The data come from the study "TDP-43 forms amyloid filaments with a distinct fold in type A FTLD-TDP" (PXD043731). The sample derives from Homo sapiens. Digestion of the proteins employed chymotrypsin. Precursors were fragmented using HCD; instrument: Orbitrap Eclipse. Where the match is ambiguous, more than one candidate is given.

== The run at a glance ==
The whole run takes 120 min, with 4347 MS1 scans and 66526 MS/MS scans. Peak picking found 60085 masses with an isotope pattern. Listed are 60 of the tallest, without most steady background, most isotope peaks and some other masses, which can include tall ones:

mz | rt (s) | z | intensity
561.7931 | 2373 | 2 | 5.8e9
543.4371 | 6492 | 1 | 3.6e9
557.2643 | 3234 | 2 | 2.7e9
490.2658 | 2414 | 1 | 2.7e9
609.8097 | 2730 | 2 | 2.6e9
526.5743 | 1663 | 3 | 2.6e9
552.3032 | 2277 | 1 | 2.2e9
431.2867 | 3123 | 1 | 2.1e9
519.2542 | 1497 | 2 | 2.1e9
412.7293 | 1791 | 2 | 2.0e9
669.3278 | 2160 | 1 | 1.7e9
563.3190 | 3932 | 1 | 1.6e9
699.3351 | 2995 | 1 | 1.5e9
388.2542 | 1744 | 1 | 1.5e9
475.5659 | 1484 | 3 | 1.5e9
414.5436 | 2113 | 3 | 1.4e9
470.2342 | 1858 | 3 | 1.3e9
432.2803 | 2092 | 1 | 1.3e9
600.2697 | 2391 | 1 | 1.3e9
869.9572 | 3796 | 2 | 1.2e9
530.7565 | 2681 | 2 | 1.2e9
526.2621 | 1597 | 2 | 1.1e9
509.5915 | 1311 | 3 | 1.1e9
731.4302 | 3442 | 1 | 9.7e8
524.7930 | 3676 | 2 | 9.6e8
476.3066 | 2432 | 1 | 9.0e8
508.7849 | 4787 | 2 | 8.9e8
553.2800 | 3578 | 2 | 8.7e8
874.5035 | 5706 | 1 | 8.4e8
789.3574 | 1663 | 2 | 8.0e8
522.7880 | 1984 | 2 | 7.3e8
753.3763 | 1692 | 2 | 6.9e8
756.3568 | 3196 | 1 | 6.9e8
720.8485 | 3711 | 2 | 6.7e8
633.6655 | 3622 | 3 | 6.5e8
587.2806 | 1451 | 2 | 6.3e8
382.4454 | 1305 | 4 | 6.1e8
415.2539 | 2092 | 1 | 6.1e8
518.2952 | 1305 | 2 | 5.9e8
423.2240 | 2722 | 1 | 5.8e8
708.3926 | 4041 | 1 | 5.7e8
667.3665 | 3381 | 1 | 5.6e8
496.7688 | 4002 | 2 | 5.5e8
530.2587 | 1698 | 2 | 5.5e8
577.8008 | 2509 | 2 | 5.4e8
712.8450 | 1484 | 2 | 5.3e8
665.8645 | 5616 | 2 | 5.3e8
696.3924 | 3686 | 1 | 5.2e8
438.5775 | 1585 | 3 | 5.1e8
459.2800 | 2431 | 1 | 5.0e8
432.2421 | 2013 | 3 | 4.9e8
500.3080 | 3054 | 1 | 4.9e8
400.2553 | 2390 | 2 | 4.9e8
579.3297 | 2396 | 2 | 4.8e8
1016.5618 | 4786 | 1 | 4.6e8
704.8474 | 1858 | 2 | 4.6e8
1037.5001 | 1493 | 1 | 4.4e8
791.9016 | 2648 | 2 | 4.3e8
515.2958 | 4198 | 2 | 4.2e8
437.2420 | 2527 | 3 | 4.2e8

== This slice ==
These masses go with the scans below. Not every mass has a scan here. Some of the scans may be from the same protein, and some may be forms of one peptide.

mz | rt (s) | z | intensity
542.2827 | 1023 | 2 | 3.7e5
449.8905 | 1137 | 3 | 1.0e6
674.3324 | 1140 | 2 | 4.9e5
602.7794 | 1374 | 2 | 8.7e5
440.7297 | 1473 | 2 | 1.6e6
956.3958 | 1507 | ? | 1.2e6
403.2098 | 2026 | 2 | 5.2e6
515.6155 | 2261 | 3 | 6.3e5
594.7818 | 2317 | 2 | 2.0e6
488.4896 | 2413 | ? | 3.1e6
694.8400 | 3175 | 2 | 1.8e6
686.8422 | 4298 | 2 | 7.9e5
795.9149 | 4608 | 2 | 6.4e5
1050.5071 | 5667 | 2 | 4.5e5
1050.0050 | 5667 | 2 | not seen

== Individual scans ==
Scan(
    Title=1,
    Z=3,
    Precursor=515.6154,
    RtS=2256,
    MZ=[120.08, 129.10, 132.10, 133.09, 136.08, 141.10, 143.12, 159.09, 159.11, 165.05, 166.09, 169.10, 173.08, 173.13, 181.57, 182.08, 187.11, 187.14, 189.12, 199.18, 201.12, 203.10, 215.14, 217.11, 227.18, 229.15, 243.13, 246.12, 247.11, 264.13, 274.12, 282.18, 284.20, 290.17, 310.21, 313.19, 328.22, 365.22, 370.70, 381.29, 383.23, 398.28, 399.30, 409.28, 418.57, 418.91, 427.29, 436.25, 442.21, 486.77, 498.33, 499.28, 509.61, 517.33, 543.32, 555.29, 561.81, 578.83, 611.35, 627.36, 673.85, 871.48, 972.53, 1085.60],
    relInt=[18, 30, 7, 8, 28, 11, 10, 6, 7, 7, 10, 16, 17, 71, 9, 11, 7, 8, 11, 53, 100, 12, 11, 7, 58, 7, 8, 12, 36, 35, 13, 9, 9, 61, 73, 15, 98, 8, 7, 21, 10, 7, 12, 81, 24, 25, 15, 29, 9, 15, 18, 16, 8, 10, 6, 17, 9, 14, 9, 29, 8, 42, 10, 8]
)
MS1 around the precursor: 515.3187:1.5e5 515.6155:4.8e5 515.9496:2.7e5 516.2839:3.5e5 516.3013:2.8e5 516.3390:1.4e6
Labelled peaks: 132.10: y1+ +L; 517.33: y4+ +KKE; 871.48: y7+ +PEQ; 436.25: y7++; 972.53: y8+ +T; 486.77: y8++; 1085.60: y9+ +L; 543.32: y9++; 578.83: y10++ +A; 627.36: y11++ +P; 418.57: y11+++; 243.13: y2-H2O+; 274.12: b2-H2O+; 442.21: b4-H2O+; 555.29: b5-H2O+; 264.13: a2+; 509.61: p-H2O+++; 282.18: internal PAL; 383.23: internal PALT; 611.35: internal PEQKK; 136.08: imm. Y; 418.91: y11+++ M+1
Match: QYPALTPEQKKEL
Reliability: confident, 99%
Other candidates: none close
From: Fructose-bisphosphate aldolase A (ALDOA, P04075)

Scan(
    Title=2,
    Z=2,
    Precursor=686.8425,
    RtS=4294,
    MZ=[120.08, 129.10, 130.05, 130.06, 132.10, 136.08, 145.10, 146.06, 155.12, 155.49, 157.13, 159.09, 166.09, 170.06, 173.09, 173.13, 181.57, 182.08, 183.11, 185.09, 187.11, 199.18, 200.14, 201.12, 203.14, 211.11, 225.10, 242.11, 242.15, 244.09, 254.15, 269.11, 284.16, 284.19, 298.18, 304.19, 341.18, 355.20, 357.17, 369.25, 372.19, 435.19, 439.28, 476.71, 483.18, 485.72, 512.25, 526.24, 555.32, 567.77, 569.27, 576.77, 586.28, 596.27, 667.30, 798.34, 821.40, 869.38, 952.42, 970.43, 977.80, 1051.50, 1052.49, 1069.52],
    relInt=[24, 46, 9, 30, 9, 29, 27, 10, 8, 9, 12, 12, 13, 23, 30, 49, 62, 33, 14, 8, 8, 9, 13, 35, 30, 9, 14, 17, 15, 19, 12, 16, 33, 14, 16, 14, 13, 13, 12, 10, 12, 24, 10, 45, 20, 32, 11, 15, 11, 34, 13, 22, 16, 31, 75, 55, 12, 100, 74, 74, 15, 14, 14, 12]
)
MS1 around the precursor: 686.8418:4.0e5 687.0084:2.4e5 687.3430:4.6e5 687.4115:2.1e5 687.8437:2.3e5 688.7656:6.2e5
Labelled peaks: 132.10: y1+ +L; 203.14: y2+ +A; 304.19: y3+ +T; 225.10: b2+ +SH; 483.18: b4+ +EE; 596.27: b5+ +I; 667.30: b6+ +A; 798.34: b7+ +M; 869.38: b8+ +A; 435.19: b8++; 970.43: b9+ +T; 485.72: b9++; 952.42: b9-H2O+; 476.71: b9-H2O++; 526.24: b10-H2O++; 576.77: b11-H2O++; 145.10: internal AT-CO; 173.09: internal AT; 173.13: internal TV-CO; 183.11: internal TV-H2O; 201.12: internal TV
Match: SHEEIAMATVTAL
Reliability: confident, 99%
Other candidates: none close
From: Fructose-bisphosphate aldolase A (ALDOA, P04075)

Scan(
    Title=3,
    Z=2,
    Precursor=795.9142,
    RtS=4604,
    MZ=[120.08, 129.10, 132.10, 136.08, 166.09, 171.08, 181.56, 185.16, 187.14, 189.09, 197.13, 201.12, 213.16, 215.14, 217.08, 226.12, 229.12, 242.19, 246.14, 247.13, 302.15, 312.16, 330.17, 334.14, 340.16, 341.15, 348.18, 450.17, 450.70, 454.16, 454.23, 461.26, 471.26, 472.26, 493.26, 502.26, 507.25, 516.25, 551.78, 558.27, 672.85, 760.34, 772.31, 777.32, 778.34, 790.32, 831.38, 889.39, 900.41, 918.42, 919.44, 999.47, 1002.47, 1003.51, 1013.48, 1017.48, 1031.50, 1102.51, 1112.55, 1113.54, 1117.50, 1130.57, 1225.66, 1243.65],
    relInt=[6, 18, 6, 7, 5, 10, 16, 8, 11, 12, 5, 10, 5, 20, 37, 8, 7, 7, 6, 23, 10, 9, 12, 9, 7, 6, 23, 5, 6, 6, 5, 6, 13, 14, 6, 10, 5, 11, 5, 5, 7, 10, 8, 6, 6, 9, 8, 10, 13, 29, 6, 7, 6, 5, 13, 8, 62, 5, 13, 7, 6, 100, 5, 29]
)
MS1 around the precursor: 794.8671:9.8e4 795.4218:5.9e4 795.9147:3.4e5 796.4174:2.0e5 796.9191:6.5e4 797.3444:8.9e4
Labelled peaks: 132.10: y1+ +L; 247.13: y2+ +D; 348.18: y3+ +T; 461.26: y4+ +I; 242.19: b2+ +LK; 760.34: b8+; 831.38: b9+ +A; 918.42: b10+ +S; 1031.50: b11+ +L; 516.25: b11++; 1130.57: b12+ +V; 1243.65: b13+ +I; 672.85: b14++ +T; 229.12: y2-H2O+; 330.17: y3-H2O+; 900.41: b10-H2O+; 450.70: b10-H2O++; 1013.48: b11-H2O+; 507.25: b11-H2O++; 1112.55: b12-H2O+; 1113.54: b12-NH3+; 1003.51: a11+; 185.16: internal LV-CO; 187.14: internal IT-CO; 189.09: internal TD-CO; 197.13: internal IT-H2O; 201.12: internal SL; 213.16: internal LV; 215.14: internal IT; 217.08: internal TD
Match: LKGGSDSDASLVITDL
Reliability: confident, 98%
Other candidates: none close
From: Hyaluronan and proteoglycan link protein 1 (HAPLN1, P10915)

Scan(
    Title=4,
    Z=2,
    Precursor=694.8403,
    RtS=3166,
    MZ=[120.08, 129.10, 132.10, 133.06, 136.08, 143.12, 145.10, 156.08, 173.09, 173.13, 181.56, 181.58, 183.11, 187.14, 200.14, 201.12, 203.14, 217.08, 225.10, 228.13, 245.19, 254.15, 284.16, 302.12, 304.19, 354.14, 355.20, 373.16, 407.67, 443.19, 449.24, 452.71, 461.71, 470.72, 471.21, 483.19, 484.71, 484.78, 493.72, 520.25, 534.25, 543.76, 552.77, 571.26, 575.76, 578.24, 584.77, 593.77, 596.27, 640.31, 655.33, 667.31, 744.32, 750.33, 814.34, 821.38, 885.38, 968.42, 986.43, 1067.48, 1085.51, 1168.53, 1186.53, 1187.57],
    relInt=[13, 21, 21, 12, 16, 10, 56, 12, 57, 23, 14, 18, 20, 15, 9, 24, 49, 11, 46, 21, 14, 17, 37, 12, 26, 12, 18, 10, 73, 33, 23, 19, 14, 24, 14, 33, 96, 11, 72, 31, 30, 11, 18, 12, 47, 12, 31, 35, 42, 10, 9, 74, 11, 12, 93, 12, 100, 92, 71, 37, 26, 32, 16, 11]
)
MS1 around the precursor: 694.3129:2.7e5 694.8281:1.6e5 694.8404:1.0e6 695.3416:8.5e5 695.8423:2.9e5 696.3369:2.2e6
Compared with scan 2, this peptide measures about 16.00 Da heavier. Shared peaks include that scan's b2+, b4+, b5+, b6+, y1+, y2+ and y3+. Moved by the same mass, divided by the ion's charge: scan 2's b7+ to 814.34, b8+ to 885.38, b8++ to 443.19, b9+ to 986.43, b9++ to 493.72.
Labelled peaks: 132.10: y1+ +L; 203.14: y2+ +A; 304.19: y3+ +T; 225.10: b2+ +SH; 354.14: b3+ +E; 483.19: b4+ +E; 596.27: b5+ +I; 667.31: b6+ +A; 814.34: b7+ +M[+15.9949]; 407.67: b7++; 885.38: b8+ +A; 443.19: b8++; 986.43: b9+ +T; 493.72: b9++; 1085.51: b10+ +V; 1186.53: b11+ +T; 593.77: b11++; 821.38: b8-CH4SO+; 968.42: b9-H2O+; 484.71: b9-H2O++; 1067.48: b10-H2O+; 534.25: b10-H2O++; 1168.53: b11-H2O+; 584.77: b11-H2O++; 145.10: internal AT-CO; 173.09: internal AT; 173.13: internal TV-CO; 183.11: internal TV-H2O; 201.12: internal TV
Match: SHEEIAM[+15.9949]ATVTAL
Reliability: confident, 99%
Other candidates: none close
From: Fructose-bisphosphate aldolase A (ALDOA, P04075)

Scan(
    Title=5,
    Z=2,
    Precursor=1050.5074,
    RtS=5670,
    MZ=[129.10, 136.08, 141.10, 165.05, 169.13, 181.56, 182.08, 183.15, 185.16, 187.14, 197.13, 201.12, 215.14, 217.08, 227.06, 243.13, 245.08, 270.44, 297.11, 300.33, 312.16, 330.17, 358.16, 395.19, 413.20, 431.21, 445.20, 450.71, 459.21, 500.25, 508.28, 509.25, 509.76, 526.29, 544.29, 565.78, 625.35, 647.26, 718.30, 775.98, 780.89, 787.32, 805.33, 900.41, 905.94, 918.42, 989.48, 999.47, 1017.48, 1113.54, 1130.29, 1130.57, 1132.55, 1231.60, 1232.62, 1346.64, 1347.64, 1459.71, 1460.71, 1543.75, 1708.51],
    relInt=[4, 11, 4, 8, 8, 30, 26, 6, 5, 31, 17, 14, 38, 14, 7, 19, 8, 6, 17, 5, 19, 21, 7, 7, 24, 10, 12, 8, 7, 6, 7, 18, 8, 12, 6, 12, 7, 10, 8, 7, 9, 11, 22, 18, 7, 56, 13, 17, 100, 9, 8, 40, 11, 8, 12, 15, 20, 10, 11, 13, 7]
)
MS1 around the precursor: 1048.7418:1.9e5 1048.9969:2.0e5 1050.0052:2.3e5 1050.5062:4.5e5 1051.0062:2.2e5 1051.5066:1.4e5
Labelled peaks: 182.08: y1+ +Y; 297.11: y2+ +D; 445.20: b5+; 647.26: b7+ +SD; 718.30: b8+ +A; 805.33: b9+ +S; 918.42: b10+ +L; 1017.48: b11+ +V; 509.25: b11++; 1130.57: b12+ +I; 565.78: b12++; 1231.60: b13+ +T; 1346.64: b14+ +D; 1459.71: b15+ +L; 780.89: b16++ +T; 787.32: b9-H2O+; 900.41: b10-H2O+; 450.71: b10-H2O++; 999.47: b11-H2O+; 500.25: b11-H2O++; 1113.54: b12-NH3+; 1543.75: b16-NH3+; 187.14: internal IT-CO; 197.13: internal IT-H2O; 201.12: internal SL; 215.14: internal IT; 217.08: internal TD; 227.06: internal ED-H2O; 243.13: internal LE; 245.08: internal ED; 312.16: internal ITD-H2O; 330.17: internal ITD; 358.16: internal LED; 431.21: internal TDLT; 459.21: internal TLED; 136.08: imm. Y; 1347.64: b14+ M+1; 1460.71: b15+ M+1
Match: KGGSDSDASLVITDLTLEDY as its M+1 isotope
Reliability: confident, 99%
Other candidates: none close
From: Hyaluronan and proteoglycan link protein 1 (HAPLN1, P10915)

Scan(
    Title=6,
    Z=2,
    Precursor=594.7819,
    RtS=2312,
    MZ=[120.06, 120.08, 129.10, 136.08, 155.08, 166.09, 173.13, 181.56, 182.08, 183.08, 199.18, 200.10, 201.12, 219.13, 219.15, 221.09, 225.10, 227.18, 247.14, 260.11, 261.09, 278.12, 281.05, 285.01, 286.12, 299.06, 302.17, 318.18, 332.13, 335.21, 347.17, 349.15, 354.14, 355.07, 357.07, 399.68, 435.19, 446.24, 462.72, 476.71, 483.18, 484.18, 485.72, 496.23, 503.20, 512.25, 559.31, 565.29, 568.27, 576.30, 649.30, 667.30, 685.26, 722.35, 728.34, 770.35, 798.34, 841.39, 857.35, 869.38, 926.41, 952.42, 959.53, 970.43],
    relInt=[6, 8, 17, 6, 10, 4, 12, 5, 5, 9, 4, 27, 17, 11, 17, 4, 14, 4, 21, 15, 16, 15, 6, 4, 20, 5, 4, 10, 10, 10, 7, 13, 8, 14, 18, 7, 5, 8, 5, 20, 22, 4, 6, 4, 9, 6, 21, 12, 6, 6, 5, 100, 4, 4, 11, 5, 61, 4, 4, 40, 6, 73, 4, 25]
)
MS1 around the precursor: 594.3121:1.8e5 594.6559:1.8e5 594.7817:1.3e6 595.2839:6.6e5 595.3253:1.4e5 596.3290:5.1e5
Against scan 2, this peptide measures about 184.12 Da lighter. Recurring here: that scan's b2+, b4+, b6+, b7+, b8+, b8++, b9+ and b9++. Shifted by that mass: that scan's y3+ to 120.06 (y1+ here).
Labelled peaks: 120.06: y1+ +T; 219.13: y2+ +V; 225.10: b2+ +SH; 354.14: b3+ +E; 483.18: b4+ +E; 667.30: b6+ +IA; 798.34: b7+ +M; 399.68: b7++; 869.38: b8+ +A; 435.19: b8++; 970.43: b9+ +T; 485.72: b9++; 201.12: y2-H2O+; 302.17: y3-H2O+; 649.30: b6-H2O+; 952.42: b9-H2O+; 476.71: b9-H2O++; 770.35: a7+; 841.39: a8+
Match: SHEEIAMATVT
Reliability: confident, 99%
Other candidates: none close
From: Fructose-bisphosphate aldolase A (ALDOA, P04075)

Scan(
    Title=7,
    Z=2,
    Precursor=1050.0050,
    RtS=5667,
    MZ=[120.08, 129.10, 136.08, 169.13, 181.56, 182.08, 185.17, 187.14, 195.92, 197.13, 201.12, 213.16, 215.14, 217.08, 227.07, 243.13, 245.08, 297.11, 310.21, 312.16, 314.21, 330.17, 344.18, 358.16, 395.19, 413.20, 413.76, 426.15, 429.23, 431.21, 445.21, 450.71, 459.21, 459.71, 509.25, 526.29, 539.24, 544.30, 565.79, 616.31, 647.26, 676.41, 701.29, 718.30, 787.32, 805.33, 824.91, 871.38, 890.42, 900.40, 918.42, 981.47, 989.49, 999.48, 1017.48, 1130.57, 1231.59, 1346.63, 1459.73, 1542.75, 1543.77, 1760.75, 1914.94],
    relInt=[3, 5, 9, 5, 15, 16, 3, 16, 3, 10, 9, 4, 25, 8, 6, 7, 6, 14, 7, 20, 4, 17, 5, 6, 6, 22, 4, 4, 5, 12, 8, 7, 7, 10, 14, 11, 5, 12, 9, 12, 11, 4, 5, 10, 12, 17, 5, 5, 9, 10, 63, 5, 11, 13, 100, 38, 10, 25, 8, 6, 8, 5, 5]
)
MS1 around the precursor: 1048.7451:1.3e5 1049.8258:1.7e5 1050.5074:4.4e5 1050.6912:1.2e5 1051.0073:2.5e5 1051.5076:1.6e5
Labelled peaks: 182.08: y1+ +Y; 297.11: y2+ +D; 426.15: y3+ +E; 539.24: y4+ +L; 445.21: b5+; 647.26: b7+ +SD; 718.30: b8+ +A; 805.33: b9+ +S; 918.42: b10+ +L; 459.71: b10++; 1017.48: b11+ +V; 509.25: b11++; 1130.57: b12+ +I; 565.79: b12++; 1231.59: b13+ +T; 616.31: b13++; 1346.63: b14+ +D; 1459.73: b15+ +L; 787.32: b9-H2O+; 900.40: b10-H2O+; 450.71: b10-H2O++; 999.48: b11-H2O+; 1542.75: b16-H2O+; 1543.77: b16-NH3+; 890.42: a10+; 989.49: a11+; 185.17: internal LV-CO; 187.14: internal IT-CO; 197.13: internal IT-H2O; 201.12: internal SL; 213.16: internal LV; 215.14: internal IT; 217.08: internal TD; 227.07: internal ED-H2O; 243.13: internal LE; 245.08: internal ED; 312.16: internal ITD-H2O; 314.21: internal VIT; 330.17: internal ITD; 344.18: internal TLE; 358.16: internal LED; 429.23: internal VITD; 431.21: internal TDLT; 459.21: internal TLED; 136.08: imm. Y
Match: KGGSDSDASLVITDLTLEDY
Reliability: confident, 99%
Other candidates: none close
From: Hyaluronan and proteoglycan link protein 1 (HAPLN1, P10915)

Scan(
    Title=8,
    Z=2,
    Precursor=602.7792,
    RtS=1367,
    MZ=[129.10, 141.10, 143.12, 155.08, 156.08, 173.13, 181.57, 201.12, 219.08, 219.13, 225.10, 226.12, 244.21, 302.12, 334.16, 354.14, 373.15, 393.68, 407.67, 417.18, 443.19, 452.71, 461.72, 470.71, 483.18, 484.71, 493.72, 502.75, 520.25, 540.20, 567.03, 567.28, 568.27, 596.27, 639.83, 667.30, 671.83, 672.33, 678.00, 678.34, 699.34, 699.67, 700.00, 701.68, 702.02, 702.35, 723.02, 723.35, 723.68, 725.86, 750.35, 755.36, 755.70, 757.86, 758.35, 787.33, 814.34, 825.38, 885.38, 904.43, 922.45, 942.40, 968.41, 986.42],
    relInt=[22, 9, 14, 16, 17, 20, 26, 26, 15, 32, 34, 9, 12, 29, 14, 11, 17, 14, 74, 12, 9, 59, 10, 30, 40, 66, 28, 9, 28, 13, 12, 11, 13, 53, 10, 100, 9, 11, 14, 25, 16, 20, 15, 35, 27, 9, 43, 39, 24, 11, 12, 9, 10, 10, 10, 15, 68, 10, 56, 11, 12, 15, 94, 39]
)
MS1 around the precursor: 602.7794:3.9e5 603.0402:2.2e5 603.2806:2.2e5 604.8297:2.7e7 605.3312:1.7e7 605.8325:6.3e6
Relative to scan 6, the neutral mass is about 15.99 Da heavier. Recurring here: that scan's b2+, b3+, b4+, b6+ and y2+. Shifted by that mass, divided by the ion's charge: that scan's b7+ to 814.34, b7++ to 407.67, b8+ to 885.38, b8++ to 443.19, b9+ to 986.42.
Labelled peaks: 219.13: y2+ +VT; 225.10: b2+ +SH; 354.14: b3+ +E; 483.18: b4+ +E; 596.27: b5+ +I; 667.30: b6+ +A; 334.16: b6++; 814.34: b7+ +M[+15.9949]; 407.67: b7++; 885.38: b8+ +A; 443.19: b8++; 986.42: b9+ +T; 493.72: b9++; 201.12: y2-H2O+; 520.25: y5-H2O+; 968.41: b9-H2O+; 484.71: b9-H2O++; 568.27: a5+; 219.08: internal AM[+15.9949]
Match: SHEEIAM[+15.9949]ATVT
Reliability: confident, 99%
Other candidates: none close
From: Fructose-bisphosphate aldolase A (ALDOA, P04075)

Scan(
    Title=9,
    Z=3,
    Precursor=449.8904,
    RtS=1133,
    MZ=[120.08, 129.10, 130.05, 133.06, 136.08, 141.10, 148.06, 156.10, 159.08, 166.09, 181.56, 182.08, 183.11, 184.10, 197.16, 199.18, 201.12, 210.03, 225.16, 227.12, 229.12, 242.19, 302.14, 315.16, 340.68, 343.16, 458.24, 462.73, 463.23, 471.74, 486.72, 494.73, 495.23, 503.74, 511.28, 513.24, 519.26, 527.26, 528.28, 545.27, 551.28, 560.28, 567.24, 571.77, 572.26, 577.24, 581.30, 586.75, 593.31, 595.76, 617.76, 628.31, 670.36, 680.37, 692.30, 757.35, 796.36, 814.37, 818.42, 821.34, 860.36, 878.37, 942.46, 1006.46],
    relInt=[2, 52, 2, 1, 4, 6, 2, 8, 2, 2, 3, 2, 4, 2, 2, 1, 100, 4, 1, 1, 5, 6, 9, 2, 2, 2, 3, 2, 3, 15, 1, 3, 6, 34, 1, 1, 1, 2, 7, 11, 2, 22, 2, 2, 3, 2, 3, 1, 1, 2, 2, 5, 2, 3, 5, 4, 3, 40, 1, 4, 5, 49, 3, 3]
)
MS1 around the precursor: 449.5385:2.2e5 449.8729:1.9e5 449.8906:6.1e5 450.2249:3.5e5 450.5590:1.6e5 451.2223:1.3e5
Labelled peaks: 148.06: y1+ +E; 302.14: y3+ +PG; 458.24: y4+ +R; 545.27: y5+ +S; 692.30: y6+ +M[+15.9949]; 821.34: y7+ +E; 878.37: y8+ +G; 1006.46: y9+ +K; 503.74: y9++; 560.28: y10++ +I; 229.12: b2+ +DI; 130.05: y1-H2O+; 527.26: y5-H2O+; 628.31: y6-CH4SO+; 757.35: y7-CH4SO+; 814.37: y8-CH4SO+; 860.36: y8-H2O+; 942.46: y9-CH4SO+; 471.74: y9-CH4SO++; 494.73: y9-H2O++; 495.23: y9-NH3++; 528.28: y10-CH4SO++; 551.28: y10-H2O++; 201.12: a2+; 242.19: internal IK; 315.16: internal KGE
Match: DIIKGEM[+15.9949]SRPGE
Reliability: confident, 99%
Other candidates: none close
From: Prosaposin (PSAP, P07602)

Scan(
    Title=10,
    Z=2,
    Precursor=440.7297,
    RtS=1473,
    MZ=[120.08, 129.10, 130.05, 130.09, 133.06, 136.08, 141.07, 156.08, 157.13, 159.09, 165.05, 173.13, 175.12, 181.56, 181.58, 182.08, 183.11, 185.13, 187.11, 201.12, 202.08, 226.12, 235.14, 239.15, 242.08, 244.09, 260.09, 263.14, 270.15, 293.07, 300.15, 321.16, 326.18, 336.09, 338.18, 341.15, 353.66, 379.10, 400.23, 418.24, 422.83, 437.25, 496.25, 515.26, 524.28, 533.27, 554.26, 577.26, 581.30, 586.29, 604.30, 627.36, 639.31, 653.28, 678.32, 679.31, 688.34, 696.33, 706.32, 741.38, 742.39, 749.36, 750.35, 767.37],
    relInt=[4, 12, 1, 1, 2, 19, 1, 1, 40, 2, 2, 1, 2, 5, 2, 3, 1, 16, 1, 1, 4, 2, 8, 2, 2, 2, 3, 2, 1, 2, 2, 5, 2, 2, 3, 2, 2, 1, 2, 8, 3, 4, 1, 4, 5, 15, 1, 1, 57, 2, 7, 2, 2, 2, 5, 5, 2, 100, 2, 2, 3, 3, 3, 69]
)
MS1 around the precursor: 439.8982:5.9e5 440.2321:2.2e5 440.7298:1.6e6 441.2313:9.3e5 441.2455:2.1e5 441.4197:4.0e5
Labelled peaks: 182.08: y1+ +Y; 338.18: y2+ +R; 437.25: y3+ +V; 524.28: y4+ +S; 581.30: y5+ +G; 696.33: y6+ +D; 767.37: y7+ +A; 185.13: b2+ +LA; 300.15: b3+ +D; 321.16: y2-NH3+; 678.32: y6-H2O+; 679.31: y6-NH3+; 749.36: y7-H2O+; 750.35: y7-NH3+; 157.13: a2+; 187.11: internal SV; 242.08: internal DGS-H2O; 244.09: internal ADG; 260.09: internal DGS; 400.23: internal GSVR; 136.08: imm. Y
Match: LADGSVRY
Reliability: confident, 99%
Other candidates: none close
From: Hyaluronan and proteoglycan link protein 1 (HAPLN1, P10915) (or a close relative)

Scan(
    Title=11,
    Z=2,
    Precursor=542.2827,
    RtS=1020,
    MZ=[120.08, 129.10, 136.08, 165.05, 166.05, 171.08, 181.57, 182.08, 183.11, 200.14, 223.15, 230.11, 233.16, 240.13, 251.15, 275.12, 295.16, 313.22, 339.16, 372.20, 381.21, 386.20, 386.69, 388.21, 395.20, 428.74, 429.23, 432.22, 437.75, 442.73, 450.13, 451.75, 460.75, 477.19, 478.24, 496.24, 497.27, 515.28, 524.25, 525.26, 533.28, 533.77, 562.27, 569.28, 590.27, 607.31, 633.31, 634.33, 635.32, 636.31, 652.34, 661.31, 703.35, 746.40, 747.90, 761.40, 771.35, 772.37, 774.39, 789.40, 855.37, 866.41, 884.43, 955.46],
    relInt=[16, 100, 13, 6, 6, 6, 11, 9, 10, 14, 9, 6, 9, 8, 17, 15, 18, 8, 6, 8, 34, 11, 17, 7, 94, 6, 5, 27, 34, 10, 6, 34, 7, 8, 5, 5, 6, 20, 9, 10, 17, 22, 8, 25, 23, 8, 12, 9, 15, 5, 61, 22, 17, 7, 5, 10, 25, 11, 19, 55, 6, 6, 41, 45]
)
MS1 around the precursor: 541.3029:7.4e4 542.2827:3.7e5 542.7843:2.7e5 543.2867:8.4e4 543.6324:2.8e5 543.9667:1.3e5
Labelled peaks: 182.08: y1+ +Y; 295.16: y2+ +I; 432.22: y3+ +H; 569.28: y4+ +H; 884.43: y7+ +LSD; 955.46: y8+ +A; 478.24: y8++; 200.14: b2+ +KA; 313.22: b3+ +L; 515.28: b5+ +SD; 652.34: b6+ +H; 789.40: b7+ +H; 395.20: b7++; 451.75: b8++ +I; 866.41: y7-H2O+; 183.11: b2-NH3+; 497.27: b5-H2O+; 634.33: b6-H2O+; 772.37: b7-NH3+; 386.20: b7-H2O++; 386.69: b7-NH3++; 533.28: p-H2O++; 533.77: p-NH3++; 223.15: internal HI-CO; 251.15: internal HI; 275.12: internal HH; 477.19: internal SDHH; 136.08: imm. Y
Match: KALSDHHIY
Reliability: confident, 99%
Other candidates: none close
From: Fructose-bisphosphate aldolase A (ALDOA, P04075)

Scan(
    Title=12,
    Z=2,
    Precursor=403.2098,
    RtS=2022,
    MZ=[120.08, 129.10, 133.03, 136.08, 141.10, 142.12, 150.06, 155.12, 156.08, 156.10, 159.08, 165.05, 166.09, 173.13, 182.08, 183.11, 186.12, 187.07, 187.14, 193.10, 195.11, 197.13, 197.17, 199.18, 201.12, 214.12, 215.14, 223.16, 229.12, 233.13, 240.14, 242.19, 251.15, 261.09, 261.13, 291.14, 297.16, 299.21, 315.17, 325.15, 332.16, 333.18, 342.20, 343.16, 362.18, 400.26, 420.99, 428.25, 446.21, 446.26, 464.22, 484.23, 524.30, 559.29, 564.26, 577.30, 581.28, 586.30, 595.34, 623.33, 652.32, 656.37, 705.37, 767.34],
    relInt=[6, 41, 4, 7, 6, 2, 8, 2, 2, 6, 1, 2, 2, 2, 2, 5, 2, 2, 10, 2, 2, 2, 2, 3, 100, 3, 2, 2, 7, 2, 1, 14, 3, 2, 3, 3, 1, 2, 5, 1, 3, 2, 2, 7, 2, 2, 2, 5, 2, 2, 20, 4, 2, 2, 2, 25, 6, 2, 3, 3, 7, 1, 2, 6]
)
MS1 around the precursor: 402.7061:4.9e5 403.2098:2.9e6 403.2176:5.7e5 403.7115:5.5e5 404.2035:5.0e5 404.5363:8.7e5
Relative to scan 9, the neutral mass is about 542.24 Da lighter. The peaks in common include that scan's b2+. Shifted by that mass: scan 9's y6+ to 150.06 (y1+ here), y9+ to 464.22 (y4+ here).
Labelled peaks: 150.06: y1+ +M; 464.22: y4+ +KGE; 577.30: y5+ +I; 229.12: b2+ +DI; 342.20: b3+ +I; 656.37: b6+ +KGE; 261.09: y2-H2O+; 446.21: y4-H2O+; 559.29: y5-H2O+; 201.12: a2+; 159.08: internal GE-CO; 186.12: internal KG; 187.07: internal GE; 242.19: internal IK; 297.16: internal KGE-H2O; 299.21: internal IKG; 315.17: internal KGE; 428.25: internal IKGE
Match: DIIKGEM
Reliability: leaning, 70%
Other candidates: DLLTNVM - doubtful, 5%
From: Prosaposin (PSAP, P07602), if the peptide is right

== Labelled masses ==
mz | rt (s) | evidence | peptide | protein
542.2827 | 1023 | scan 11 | KALSDHHIY | ALDOA
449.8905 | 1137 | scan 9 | DIIKGEM[+15.9949]SRPGE | PSAP
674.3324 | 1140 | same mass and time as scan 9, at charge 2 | DIIKGEM[+15.9949]SRPGE | PSAP
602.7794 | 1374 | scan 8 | SHEEIAM[+15.9949]ATVT | ALDOA
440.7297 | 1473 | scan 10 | LADGSVRY | HAPLN1 (or a close relative)
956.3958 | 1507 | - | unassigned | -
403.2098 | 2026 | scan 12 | DIIKGEM (uncertain) | PSAP, if the peptide is right
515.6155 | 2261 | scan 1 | QYPALTPEQKKEL | ALDOA
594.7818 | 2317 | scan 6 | SHEEIAMATVT | ALDOA
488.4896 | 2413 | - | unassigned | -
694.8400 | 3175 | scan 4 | SHEEIAM[+15.9949]ATVTAL | ALDOA
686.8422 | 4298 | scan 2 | SHEEIAMATVTAL | ALDOA
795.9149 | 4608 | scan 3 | LKGGSDSDASLVITDL | HAPLN1
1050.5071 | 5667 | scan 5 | KGGSDSDASLVITDLTLEDY as its M+1 isotope | HAPLN1
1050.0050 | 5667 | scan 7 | KGGSDSDASLVITDLTLEDY | HAPLN1

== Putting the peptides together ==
- Scans 1, 2, 4, 6, 8 and 11: 4 peptides of Fructose-bisphosphate aldolase A (ALDOA, P04075). These scans cover residues 4-16, 215-223 and 245-257 of its 364 residues.
- Scans 3, 5, 7 and 10: 3 peptides of Hyaluronan and proteoglycan link protein 1 (HAPLN1, P10915). These scans cover residues 114-134 and 309-316 of its 354 residues. 1 of the peptides could also come from a close relative.